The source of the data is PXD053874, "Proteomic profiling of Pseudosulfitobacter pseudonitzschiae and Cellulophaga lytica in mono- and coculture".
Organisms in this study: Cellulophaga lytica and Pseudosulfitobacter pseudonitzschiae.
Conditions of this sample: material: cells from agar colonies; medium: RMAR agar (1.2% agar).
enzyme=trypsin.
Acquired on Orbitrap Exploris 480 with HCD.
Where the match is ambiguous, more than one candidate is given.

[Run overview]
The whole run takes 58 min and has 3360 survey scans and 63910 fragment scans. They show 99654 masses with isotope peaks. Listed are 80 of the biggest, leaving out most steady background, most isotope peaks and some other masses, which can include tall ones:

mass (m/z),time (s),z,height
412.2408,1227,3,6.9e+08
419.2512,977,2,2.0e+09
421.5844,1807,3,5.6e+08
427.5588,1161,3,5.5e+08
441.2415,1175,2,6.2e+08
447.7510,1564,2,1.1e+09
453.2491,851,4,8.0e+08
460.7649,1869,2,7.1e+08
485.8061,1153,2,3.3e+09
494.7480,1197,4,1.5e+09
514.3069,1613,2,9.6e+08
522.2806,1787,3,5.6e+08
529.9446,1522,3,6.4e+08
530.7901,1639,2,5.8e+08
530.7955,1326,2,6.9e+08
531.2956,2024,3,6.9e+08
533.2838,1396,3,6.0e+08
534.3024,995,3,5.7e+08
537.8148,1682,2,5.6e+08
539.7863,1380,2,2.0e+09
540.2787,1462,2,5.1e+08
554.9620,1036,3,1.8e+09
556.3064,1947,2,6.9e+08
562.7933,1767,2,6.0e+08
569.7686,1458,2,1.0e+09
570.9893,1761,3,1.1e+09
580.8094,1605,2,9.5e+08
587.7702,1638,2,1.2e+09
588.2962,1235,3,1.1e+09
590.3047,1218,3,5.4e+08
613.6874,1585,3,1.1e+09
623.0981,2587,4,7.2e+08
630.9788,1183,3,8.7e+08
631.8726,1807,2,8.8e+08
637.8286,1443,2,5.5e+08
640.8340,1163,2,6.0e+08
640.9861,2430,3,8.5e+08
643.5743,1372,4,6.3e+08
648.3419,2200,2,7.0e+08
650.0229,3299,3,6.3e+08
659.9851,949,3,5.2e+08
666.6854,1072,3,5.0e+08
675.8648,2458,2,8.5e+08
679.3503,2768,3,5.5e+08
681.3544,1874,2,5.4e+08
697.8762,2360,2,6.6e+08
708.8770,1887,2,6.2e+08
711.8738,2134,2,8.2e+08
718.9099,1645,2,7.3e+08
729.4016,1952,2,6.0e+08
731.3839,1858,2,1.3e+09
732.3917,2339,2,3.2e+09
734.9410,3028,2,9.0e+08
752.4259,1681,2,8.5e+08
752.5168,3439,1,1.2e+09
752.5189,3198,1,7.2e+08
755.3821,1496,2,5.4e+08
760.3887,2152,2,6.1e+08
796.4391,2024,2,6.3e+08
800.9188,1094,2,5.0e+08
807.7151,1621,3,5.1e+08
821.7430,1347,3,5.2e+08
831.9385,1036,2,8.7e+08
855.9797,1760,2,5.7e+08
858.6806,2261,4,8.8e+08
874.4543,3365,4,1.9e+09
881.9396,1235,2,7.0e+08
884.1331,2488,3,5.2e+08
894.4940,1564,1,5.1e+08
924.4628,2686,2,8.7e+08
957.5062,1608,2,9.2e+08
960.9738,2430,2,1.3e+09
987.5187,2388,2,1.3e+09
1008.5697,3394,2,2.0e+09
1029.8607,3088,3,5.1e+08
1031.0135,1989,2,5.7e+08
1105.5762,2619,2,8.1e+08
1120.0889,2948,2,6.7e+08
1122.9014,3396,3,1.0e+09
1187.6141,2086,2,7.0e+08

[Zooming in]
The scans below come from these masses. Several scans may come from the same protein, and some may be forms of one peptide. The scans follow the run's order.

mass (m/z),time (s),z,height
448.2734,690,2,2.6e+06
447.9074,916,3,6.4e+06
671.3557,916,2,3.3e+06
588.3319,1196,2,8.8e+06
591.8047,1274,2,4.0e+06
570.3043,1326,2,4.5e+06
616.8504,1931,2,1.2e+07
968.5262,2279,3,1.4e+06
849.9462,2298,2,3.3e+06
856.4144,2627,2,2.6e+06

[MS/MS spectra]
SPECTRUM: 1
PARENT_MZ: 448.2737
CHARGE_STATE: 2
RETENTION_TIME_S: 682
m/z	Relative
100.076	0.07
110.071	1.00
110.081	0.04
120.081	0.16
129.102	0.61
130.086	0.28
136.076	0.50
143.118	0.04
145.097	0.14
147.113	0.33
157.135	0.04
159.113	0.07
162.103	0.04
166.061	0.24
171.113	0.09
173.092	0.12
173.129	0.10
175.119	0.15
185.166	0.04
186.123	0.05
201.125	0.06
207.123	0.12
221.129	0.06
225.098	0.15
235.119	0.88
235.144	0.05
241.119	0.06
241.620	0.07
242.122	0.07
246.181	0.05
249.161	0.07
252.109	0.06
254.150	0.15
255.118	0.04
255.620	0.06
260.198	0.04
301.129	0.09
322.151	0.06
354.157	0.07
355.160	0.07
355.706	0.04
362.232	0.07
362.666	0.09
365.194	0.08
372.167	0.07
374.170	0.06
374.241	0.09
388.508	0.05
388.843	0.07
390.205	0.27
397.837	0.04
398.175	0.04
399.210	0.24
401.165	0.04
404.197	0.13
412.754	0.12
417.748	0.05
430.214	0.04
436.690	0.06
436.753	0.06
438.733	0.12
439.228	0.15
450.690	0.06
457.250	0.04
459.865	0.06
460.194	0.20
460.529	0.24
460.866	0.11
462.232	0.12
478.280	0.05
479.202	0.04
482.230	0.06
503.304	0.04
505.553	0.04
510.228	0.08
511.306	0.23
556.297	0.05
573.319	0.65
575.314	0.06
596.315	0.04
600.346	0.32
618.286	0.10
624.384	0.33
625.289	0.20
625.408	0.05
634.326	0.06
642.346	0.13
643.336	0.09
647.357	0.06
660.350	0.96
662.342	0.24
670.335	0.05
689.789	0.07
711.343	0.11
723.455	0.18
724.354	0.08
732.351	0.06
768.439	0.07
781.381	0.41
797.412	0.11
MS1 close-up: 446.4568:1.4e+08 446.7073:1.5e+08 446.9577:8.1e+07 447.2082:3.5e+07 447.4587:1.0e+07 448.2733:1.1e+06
ID: ATVLHNIK, 99%
Fragment annotation:
m/z 110.071: immonium H
m/z 129.102: y1-H2O
m/z 130.086: y1-NH3
m/z 145.097: a2
m/z 147.113: y1
m/z 173.092: b2
m/z 254.150: b3-H2O
m/z 260.198: y2
m/z 362.232: y6++
m/z 365.194: internal-LHN
m/z 374.241: y3
m/z 412.754: y7++
m/z 478.280: internal-LHNI
m/z 511.306: y4
m/z 624.384: y5
m/z 723.455: y6

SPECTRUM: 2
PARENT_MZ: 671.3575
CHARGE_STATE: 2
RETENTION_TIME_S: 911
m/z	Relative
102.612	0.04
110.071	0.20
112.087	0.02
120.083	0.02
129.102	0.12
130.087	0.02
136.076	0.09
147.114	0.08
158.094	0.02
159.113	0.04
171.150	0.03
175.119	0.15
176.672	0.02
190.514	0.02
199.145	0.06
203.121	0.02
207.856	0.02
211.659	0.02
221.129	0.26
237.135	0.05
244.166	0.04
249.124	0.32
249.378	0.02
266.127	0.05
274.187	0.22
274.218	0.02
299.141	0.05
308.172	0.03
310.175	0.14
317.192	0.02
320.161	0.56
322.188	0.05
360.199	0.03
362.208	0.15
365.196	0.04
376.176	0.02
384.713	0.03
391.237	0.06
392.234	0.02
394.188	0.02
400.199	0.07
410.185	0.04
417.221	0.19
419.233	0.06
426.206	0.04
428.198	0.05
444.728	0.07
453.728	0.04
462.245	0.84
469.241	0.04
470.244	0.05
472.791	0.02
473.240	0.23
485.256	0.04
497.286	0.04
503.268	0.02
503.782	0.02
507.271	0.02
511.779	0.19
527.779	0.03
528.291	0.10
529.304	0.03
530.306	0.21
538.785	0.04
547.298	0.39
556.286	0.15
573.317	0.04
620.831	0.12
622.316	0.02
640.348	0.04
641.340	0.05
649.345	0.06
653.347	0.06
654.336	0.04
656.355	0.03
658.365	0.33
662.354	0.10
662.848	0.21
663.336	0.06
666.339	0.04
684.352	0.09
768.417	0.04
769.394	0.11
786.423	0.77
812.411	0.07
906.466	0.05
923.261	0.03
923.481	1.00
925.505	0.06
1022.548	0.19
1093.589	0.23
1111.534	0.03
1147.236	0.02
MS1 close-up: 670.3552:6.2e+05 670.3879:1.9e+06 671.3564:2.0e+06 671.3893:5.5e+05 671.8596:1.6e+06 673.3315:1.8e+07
ID: TFAVHQQLGGQR, 99%
Fragment annotation:
m/z 110.071: immonium H
m/z 112.087: immonium R-NH3
m/z 120.083: immonium F
m/z 158.094: y1-NH3
m/z 175.119: y1
m/z 221.129: a2
m/z 237.135: internal-VH
m/z 249.124: b2
m/z 266.127: internal-HQ
m/z 308.172: internal-AVH
m/z 320.161: b3
m/z 360.199: y3
m/z 365.196: internal-VHQ
m/z 391.237: a4
m/z 400.199: y4-NH3
m/z 417.221: y4
m/z 419.233: b4
m/z 453.728: y8-NH3++
m/z 462.245: y8++
m/z 503.268: y9-NH3++
m/z 507.271: internal-HQQL
m/z 511.779: y9++
m/z 528.291: a5
m/z 530.306: y5
m/z 538.785: y10-NH3++
m/z 547.298: y10++
m/z 556.286: b5
m/z 620.831: y11++
m/z 641.340: y6-NH3
m/z 656.355: a6
m/z 658.365: y6
m/z 662.354: precursor-H2O++
m/z 662.848: precursor-NH3++
m/z 666.339: b6-H2O
m/z 684.352: b6
m/z 769.394: y7-NH3
m/z 786.423: y7
m/z 812.411: b7
m/z 923.481: y8
m/z 1022.548: y9
m/z 1093.589: y10

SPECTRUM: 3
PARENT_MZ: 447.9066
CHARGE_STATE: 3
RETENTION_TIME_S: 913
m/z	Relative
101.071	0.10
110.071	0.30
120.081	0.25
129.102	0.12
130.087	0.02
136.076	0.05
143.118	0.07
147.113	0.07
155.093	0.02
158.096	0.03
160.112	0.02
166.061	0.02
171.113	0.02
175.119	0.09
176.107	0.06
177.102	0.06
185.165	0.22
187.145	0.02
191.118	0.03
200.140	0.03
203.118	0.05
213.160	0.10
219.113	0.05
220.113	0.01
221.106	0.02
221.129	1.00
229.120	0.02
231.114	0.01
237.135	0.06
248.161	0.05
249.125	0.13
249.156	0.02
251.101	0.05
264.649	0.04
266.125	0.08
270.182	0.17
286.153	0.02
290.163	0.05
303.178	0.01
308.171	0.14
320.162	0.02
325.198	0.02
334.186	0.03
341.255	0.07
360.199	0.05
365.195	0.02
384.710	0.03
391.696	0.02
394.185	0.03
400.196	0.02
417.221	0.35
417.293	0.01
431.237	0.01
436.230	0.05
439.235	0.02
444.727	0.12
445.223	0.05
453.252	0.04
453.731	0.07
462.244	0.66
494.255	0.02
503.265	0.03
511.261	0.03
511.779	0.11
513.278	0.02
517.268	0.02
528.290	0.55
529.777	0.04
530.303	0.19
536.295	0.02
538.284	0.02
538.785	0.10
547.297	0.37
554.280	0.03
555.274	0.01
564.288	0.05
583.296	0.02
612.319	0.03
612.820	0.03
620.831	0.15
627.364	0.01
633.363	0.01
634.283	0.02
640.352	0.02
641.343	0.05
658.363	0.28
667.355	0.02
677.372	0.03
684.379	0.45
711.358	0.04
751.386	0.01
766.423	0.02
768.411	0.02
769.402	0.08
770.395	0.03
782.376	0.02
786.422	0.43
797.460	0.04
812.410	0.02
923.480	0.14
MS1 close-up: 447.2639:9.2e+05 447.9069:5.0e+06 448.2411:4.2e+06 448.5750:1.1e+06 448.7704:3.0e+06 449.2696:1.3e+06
Same neutral mass as scan 2, in a different charge state and at about the same time. The peaks in common include scan 2's y5, y6, y7, y8, y8++, y9++, y10++ and y11++.
ID: TFAVHQQLGGQR, 99%
Fragment annotation:
m/z 101.071: immonium Q
m/z 110.071: immonium H
m/z 120.081: immonium F
m/z 143.118: internal-AV-CO
m/z 171.113: internal-AV
m/z 175.119: y1
m/z 191.118: internal-FA-CO
m/z 219.113: internal-FA
m/z 221.129: a2
m/z 231.114: b2-H2O
m/z 237.135: internal-VH
m/z 249.125: b2
m/z 266.125: internal-HQ
m/z 286.153: y2-NH3
m/z 303.178: y2
m/z 308.171: internal-AVH
m/z 320.162: b3
m/z 360.199: y3
m/z 365.195: internal-VHQ
m/z 394.185: internal-HQQ
m/z 400.196: y4-NH3
m/z 417.221: y4
m/z 436.230: internal-AVHQ
m/z 453.731: y8-NH3++
m/z 462.244: y8++
m/z 503.265: y9-NH3++
m/z 511.261: b10-H2O++
m/z 511.779: y9++
m/z 513.278: y5-NH3
m/z 530.303: y5
m/z 538.785: y10-NH3++
m/z 547.297: y10++
m/z 612.319: y11-NH3++
m/z 612.820: y11-NH3++ isotope
m/z 620.831: y11++
m/z 641.343: y6-NH3
m/z 658.363: y6
m/z 769.402: y7-NH3
m/z 786.422: y7
m/z 812.410: b7
m/z 923.480: y8
Probably mixed in: VIGVPAGQR (2+, m/z 448.77): b2 213.160, b3 270.182, y4 431.237, y5 528.290, y7 684.379, y8 797.460

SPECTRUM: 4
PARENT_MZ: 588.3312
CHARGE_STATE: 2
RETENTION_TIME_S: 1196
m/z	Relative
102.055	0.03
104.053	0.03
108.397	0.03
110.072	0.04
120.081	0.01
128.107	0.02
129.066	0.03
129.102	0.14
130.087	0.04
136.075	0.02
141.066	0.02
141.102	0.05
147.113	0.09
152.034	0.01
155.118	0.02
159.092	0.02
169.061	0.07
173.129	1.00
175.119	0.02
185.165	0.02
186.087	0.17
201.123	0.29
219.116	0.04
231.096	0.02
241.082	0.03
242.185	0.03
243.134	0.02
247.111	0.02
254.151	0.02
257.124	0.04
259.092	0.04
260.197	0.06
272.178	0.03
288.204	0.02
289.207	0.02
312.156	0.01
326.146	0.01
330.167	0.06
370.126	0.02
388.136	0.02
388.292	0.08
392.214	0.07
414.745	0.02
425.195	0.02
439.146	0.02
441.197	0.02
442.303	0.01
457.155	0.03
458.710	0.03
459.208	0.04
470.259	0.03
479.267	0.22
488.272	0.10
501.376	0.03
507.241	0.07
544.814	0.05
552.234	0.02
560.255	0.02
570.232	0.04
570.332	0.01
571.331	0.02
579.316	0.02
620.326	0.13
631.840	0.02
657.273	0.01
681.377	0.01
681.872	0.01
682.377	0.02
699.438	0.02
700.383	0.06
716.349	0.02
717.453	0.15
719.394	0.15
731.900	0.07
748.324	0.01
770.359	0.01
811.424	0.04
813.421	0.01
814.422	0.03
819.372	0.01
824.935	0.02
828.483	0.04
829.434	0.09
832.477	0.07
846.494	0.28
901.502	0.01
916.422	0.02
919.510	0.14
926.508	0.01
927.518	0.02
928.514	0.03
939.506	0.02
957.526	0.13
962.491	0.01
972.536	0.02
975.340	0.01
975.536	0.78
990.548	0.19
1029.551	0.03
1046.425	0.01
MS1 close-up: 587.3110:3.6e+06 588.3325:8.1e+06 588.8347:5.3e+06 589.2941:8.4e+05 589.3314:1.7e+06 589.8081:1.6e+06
ID: SIEEESLKLK, 99%
Fragment annotation:
m/z 102.055: immonium E
m/z 129.102: y1-H2O
m/z 130.087: y1-NH3
m/z 147.113: y1
m/z 173.129: a2
m/z 201.123: b2
m/z 231.096: internal-EE-CO
m/z 241.082: internal-EE-H2O
m/z 242.185: y2-H2O
m/z 243.134: internal-IE
m/z 259.092: internal-EE
m/z 260.197: y2
m/z 312.156: b3-H2O
m/z 330.167: b3
m/z 370.126: internal-EEE-H2O
m/z 388.136: internal-EEE
m/z 388.292: y3
m/z 414.745: y7-H2O++
m/z 441.197: b4-H2O
m/z 442.303: internal-SLKL
m/z 459.208: b4
m/z 479.267: y8-H2O++
m/z 488.272: y8++
m/z 501.376: y4
m/z 544.814: y9++
m/z 657.273: b6-H2O
m/z 699.438: y6-H2O
m/z 717.453: y6
m/z 770.359: b7-H2O
m/z 828.483: y7-H2O
m/z 846.494: y7
m/z 957.526: y8-H2O
m/z 975.536: y8
m/z 1029.551: b9
Probably mixed in: GQASLVLDGSTK (2+, m/z 588.32): b2 186.087, b3 257.124, y4 392.214, y5 507.241, y6 620.326, y7 719.394, y8 832.477, y9 919.510, y10 990.548

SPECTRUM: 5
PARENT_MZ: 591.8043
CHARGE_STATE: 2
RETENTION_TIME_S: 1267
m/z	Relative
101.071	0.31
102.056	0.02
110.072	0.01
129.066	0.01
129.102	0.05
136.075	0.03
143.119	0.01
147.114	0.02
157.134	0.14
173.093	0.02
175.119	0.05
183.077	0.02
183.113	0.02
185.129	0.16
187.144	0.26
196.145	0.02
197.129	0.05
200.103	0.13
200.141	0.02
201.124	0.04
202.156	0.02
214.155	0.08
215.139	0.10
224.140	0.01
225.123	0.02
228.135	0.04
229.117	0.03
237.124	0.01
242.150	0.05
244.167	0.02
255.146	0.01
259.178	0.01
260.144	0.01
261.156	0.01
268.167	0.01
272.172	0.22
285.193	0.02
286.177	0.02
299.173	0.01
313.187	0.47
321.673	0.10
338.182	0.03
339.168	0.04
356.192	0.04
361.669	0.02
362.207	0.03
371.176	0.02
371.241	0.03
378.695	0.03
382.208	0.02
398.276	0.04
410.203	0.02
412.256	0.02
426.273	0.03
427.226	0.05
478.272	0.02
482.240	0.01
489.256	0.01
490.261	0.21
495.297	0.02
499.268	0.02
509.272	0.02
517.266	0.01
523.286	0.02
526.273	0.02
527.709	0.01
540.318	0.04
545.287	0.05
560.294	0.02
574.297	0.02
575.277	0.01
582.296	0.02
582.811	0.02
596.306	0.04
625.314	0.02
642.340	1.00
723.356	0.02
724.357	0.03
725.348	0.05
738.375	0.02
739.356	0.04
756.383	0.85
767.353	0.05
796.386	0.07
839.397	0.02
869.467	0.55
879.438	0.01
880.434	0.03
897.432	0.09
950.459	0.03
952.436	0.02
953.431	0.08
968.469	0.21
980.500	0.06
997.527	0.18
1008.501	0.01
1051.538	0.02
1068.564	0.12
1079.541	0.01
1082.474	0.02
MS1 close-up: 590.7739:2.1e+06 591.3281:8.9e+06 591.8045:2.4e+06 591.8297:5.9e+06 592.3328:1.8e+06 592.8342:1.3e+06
ID: TLATAESFTGGK, 90%
Fragment annotation:
m/z 102.056: immonium E
m/z 129.102: y1-H2O
m/z 147.114: y1
m/z 187.144: a2
m/z 197.129: b2-H2O
m/z 215.139: b2
m/z 261.156: y3
m/z 268.167: b3-H2O
m/z 286.177: b3
m/z 362.207: y4
m/z 509.272: y5
m/z 596.306: y6
m/z 725.348: y7
m/z 796.386: y8
m/z 897.432: y9
m/z 950.459: y10-H2O
m/z 968.469: y10
Probably mixed in: VENDYAWQR (2+, m/z 590.77): y1 175.119, b2 229.117, y3 489.256, y4 560.294, y5 723.356, y7 952.436

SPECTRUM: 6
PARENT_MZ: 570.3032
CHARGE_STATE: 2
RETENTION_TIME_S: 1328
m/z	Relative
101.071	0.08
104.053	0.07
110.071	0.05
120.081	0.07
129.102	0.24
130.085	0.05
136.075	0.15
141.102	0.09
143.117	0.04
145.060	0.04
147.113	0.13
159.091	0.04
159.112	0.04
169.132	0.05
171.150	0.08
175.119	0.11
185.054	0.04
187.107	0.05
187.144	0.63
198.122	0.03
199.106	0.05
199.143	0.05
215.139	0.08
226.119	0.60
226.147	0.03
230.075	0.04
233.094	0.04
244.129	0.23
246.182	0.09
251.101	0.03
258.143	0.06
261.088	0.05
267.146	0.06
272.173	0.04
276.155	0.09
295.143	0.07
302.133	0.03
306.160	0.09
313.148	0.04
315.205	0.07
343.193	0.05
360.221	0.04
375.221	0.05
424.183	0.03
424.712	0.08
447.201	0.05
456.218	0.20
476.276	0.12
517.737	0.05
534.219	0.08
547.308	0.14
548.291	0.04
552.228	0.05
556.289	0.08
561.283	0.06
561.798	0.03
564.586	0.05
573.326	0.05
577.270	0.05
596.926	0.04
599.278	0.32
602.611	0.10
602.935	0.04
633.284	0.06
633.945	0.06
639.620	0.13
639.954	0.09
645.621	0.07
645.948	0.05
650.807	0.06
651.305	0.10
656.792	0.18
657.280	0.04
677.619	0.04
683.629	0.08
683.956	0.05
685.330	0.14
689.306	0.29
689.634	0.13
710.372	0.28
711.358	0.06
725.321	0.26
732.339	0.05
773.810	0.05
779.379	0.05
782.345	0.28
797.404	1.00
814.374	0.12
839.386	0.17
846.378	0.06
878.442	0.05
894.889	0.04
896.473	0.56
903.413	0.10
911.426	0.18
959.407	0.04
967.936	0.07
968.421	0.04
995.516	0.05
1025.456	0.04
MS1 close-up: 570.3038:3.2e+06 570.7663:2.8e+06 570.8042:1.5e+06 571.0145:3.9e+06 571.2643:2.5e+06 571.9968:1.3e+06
ID: GSVVSYATEVK, 99%
Fragment annotation:
m/z 129.102: y1-H2O
m/z 130.085: y1-NH3
m/z 136.075: immonium Y
m/z 145.060: b2
m/z 147.113: y1
m/z 226.119: b3-H2O
m/z 244.129: b3
m/z 246.182: y2
m/z 302.133: internal-ATE
m/z 315.205: a4
m/z 343.193: b4
m/z 375.221: y3
m/z 476.276: y4
m/z 547.308: y5
m/z 710.372: y6
m/z 797.404: y7
m/z 896.473: y8

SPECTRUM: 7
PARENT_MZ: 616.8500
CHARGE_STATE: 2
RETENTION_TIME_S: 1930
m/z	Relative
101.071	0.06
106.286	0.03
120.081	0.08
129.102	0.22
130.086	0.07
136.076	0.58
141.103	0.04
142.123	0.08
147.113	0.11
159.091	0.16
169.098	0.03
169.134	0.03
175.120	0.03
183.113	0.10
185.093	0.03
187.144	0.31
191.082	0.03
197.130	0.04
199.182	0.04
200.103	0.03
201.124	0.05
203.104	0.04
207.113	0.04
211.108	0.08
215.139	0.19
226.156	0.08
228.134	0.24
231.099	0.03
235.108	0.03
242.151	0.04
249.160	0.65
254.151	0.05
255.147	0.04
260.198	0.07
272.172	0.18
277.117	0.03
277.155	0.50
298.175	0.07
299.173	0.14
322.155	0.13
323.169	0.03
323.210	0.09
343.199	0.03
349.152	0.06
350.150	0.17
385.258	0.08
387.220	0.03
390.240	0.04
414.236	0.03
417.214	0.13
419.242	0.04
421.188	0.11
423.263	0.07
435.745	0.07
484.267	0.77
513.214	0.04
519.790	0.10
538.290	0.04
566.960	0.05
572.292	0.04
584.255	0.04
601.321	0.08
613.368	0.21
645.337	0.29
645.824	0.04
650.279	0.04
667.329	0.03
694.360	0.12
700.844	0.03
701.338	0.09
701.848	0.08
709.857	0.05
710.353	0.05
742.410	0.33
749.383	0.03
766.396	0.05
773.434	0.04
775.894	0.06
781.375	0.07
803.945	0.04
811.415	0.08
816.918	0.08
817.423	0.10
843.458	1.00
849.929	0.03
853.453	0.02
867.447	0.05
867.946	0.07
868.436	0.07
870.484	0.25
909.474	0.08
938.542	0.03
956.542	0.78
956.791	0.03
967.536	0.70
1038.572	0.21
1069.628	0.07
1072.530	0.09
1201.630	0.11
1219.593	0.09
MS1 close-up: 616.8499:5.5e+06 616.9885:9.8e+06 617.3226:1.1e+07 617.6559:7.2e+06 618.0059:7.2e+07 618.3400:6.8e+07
ID: YLITEEVIPR, 99%
Fragment annotation:
m/z 136.076: immonium Y
m/z 175.120: y1
m/z 249.160: a2
m/z 255.147: y2-NH3
m/z 272.172: y2
m/z 277.155: b2
m/z 385.258: y3
m/z 390.240: b3
m/z 613.368: y5
m/z 742.410: y6
m/z 843.458: y7
m/z 956.542: y8
m/z 1069.628: y9
Probably mixed in: ITTLQAFYKNEDYLK (3+, m/z 616.33): y1 147.113, b2 215.139, y2 260.198, y3 423.263, y4 538.290, y5 667.329, y6 781.375, y7 909.474, y8 1072.530

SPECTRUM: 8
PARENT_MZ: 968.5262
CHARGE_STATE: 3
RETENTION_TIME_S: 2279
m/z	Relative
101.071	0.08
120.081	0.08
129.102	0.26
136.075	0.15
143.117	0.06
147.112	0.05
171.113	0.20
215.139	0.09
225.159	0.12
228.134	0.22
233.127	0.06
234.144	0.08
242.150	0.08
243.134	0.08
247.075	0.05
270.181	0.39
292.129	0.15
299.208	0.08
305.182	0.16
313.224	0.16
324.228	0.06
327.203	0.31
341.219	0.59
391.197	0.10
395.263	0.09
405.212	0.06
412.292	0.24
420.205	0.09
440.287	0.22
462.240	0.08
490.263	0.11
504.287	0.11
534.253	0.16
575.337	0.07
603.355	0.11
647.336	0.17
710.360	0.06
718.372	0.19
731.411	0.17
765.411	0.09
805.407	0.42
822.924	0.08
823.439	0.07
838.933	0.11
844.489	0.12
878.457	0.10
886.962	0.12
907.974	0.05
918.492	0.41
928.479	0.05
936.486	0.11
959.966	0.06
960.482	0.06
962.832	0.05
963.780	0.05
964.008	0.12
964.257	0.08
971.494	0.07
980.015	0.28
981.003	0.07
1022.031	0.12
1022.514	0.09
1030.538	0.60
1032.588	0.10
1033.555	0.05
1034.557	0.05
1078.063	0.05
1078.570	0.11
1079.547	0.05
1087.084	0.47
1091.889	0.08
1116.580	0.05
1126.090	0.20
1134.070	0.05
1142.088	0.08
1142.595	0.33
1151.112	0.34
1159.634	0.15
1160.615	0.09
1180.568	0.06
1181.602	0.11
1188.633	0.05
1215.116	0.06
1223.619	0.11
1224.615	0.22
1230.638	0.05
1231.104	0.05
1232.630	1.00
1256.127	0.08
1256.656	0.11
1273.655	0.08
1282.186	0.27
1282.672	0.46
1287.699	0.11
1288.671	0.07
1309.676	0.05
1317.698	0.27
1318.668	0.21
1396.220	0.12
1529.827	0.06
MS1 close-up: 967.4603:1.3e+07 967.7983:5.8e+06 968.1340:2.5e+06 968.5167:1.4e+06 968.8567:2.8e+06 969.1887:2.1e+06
ID: IGVAVYQITSVQDNKQQILSALNDASK, 99%
Fragment annotation:
m/z 101.071: immonium Q
m/z 129.102: y1-H2O
m/z 136.075: immonium Y
m/z 143.117: a2
m/z 147.112: y1
m/z 171.113: b2
m/z 215.139: internal-IT
m/z 228.134: internal-VQ
m/z 234.144: y2
m/z 242.150: internal-QI
m/z 270.181: b3
m/z 292.129: internal-YQ
m/z 305.182: y3
m/z 313.224: a4
m/z 327.203: internal-GVAV
m/z 341.219: b4
m/z 391.197: internal-VYQ
m/z 405.212: internal-YQI
m/z 412.292: a5
m/z 420.205: y4
m/z 440.287: b5
m/z 534.253: y5
m/z 603.355: b6
m/z 647.336: y6
m/z 718.372: y7
m/z 731.411: b7
m/z 765.411: y14++
m/z 805.407: y8
m/z 822.924: y15++
m/z 844.489: b8
m/z 878.457: y16-NH3++
m/z 886.962: y16++
m/z 918.492: y9
m/z 928.479: b17-NH3++
m/z 936.486: y17++
m/z 962.832: precursor-NH3+++
m/z 971.494: y18-NH3++
m/z 980.015: y18++
m/z 1022.031: y19-NH3++
m/z 1030.538: y19++
m/z 1032.588: b10
m/z 1078.063: y20-H2O++
m/z 1078.570: y20-NH3++
m/z 1087.084: y20++
m/z 1142.088: y21-H2O++
m/z 1142.595: y11-NH3
m/z 1151.112: y21++
m/z 1159.634: y11
m/z 1223.619: y22-H2O++
m/z 1232.630: y22++
m/z 1273.655: y23-NH3++
m/z 1282.186: y23++
m/z 1287.699: y12
m/z 1317.698: y24++
m/z 1529.827: y14

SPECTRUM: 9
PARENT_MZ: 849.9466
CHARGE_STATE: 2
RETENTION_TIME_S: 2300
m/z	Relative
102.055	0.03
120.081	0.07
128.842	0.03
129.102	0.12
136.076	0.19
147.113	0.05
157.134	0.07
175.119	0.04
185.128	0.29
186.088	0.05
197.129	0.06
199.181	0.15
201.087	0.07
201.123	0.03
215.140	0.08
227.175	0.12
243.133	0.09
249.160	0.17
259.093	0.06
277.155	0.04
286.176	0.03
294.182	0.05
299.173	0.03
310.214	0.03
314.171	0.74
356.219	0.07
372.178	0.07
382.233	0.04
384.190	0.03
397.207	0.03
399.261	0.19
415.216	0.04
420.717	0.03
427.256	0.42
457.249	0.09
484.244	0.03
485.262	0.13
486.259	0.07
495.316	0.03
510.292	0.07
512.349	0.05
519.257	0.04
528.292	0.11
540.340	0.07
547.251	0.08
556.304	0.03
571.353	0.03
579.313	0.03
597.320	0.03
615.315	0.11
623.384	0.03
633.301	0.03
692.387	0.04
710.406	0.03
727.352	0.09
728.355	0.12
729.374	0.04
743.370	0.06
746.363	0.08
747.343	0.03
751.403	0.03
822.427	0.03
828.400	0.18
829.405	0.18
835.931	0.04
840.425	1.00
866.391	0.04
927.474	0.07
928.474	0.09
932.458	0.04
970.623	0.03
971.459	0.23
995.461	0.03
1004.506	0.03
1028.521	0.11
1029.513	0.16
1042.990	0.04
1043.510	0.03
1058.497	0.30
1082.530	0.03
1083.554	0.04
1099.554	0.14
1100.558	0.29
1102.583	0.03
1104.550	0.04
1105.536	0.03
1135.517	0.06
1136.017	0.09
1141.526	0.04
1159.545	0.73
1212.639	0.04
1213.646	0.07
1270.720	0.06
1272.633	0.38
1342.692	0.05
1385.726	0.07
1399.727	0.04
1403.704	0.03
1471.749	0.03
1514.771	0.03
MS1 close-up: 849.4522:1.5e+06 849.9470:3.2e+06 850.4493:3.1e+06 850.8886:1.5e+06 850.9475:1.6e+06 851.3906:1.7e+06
ID: IAEIITSMPGASAYFK, 99%
Fragment annotation:
m/z 102.055: immonium E
m/z 120.081: immonium F
m/z 129.102: y1-H2O
m/z 136.076: immonium Y
m/z 147.113: y1
m/z 157.134: a2
m/z 185.128: b2
m/z 197.129: internal-IT-H2O
m/z 199.181: internal-II-CO
m/z 201.087: internal-AE
m/z 215.140: internal-IT
m/z 227.175: internal-II
m/z 243.133: internal-EI
m/z 277.155: y2-NH3
m/z 286.176: a3
m/z 294.182: y2
m/z 314.171: b3
m/z 356.219: internal-EII
m/z 384.190: internal-PGASA
m/z 399.261: a4
m/z 420.717: y8++
m/z 427.256: b4
m/z 457.249: y3
m/z 540.340: b5
m/z 547.251: internal-PGASAY
m/z 615.315: y5
m/z 623.384: b6-H2O
m/z 710.406: b7-H2O
m/z 743.370: y7
m/z 840.425: y8
m/z 971.459: y9
m/z 1058.497: y10
m/z 1141.526: y11-H2O
m/z 1159.545: y11
m/z 1272.633: y12
m/z 1385.726: y13
m/z 1514.771: y14
Probably mixed in: YIADAQDGGDHDALTASVFYGFGR (3+, m/z 849.39): y1 175.119, y6 746.363, y8 932.458, y10 1104.550, y13 1403.704

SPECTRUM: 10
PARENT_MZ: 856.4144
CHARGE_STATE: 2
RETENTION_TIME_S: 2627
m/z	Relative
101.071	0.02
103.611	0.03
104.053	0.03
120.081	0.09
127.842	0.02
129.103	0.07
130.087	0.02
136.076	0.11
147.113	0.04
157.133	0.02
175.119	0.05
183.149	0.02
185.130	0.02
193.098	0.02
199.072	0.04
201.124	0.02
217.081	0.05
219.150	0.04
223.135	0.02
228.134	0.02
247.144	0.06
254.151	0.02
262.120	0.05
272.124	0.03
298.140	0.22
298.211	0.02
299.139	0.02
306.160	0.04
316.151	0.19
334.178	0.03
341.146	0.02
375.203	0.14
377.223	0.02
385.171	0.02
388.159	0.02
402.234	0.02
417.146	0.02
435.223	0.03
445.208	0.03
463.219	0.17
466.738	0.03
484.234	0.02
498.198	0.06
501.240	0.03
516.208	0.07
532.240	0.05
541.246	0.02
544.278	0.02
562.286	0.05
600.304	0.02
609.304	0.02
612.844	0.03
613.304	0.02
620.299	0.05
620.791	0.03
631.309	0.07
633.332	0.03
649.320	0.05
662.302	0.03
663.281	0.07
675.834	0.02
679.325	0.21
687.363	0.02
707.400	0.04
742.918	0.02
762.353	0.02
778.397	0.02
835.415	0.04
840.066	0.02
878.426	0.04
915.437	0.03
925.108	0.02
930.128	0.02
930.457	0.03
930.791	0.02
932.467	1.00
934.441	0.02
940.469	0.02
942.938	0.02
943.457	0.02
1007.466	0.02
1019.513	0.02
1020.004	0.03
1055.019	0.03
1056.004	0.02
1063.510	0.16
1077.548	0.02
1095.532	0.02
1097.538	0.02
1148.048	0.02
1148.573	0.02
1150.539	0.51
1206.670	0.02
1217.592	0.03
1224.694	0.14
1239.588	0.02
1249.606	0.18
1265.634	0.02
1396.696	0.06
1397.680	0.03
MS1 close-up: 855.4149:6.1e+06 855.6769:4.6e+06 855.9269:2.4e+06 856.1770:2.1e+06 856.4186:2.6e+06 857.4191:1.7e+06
ID: DTVFVSMPGVPFEMR, 99%
Fragment annotation:
m/z 104.053: immonium M
m/z 120.081: immonium F
m/z 175.119: y1
m/z 199.072: b2-H2O
m/z 201.124: internal-TV
m/z 217.081: b2
m/z 219.150: internal-VF-CO
m/z 247.144: internal-VF
m/z 254.151: internal-PGV
m/z 298.140: b3-H2O
m/z 306.160: y2
m/z 316.151: b3
m/z 334.178: internal-FVS
m/z 435.223: a4
m/z 445.208: b4-H2O
m/z 463.219: b4
m/z 466.738: y8++
m/z 544.278: b5-H2O
m/z 562.286: b5
m/z 631.309: b6-H2O
m/z 649.320: b6
m/z 662.302: y5-NH3
m/z 679.325: y5
m/z 762.353: b7-H2O
m/z 778.397: y6
m/z 835.415: y7
m/z 915.437: y8-NH3
m/z 932.467: y8
m/z 934.441: b9
m/z 1063.510: y9
m/z 1150.539: y10
m/z 1249.606: y11

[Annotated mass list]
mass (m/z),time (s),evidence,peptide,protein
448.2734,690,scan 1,ATVLHNIK,CinA-like protein (F0R9J5)
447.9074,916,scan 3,TFAVHQQLGGQR,CinA-like protein (F0R9J5)
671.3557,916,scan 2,TFAVHQQLGGQR,CinA-like protein (F0R9J5)
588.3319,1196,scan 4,SIEEESLKLK,CinA-like protein (F0R9J5)
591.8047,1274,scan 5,TLATAESFTGGK,CinA-like protein (F0R9J5)
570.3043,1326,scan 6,GSVVSYATEVK,CinA-like protein (F0R9J5)
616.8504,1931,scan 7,YLITEEVIPR,CinA-like protein (F0R9J5)
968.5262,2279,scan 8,IGVAVYQITSVQDNKQQILSALNDASK,CinA-like protein (F0R9J5)
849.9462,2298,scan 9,IAEIITSMPGASAYFK,CinA-like protein (F0R9J5)
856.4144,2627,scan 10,DTVFVSMPGVPFEMR,CinA-like protein (F0R9J5)

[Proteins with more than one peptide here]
- Scans 1, 2, 3, 4, 5, 6, 7, 8, 9 and 10: 9 peptides of CinA-like protein (Celly_0482, F0R9J5). These scans cover residues 32-58, 125-132, 144-168, 236-245, 275-313 and 382-393 of its 415 residues.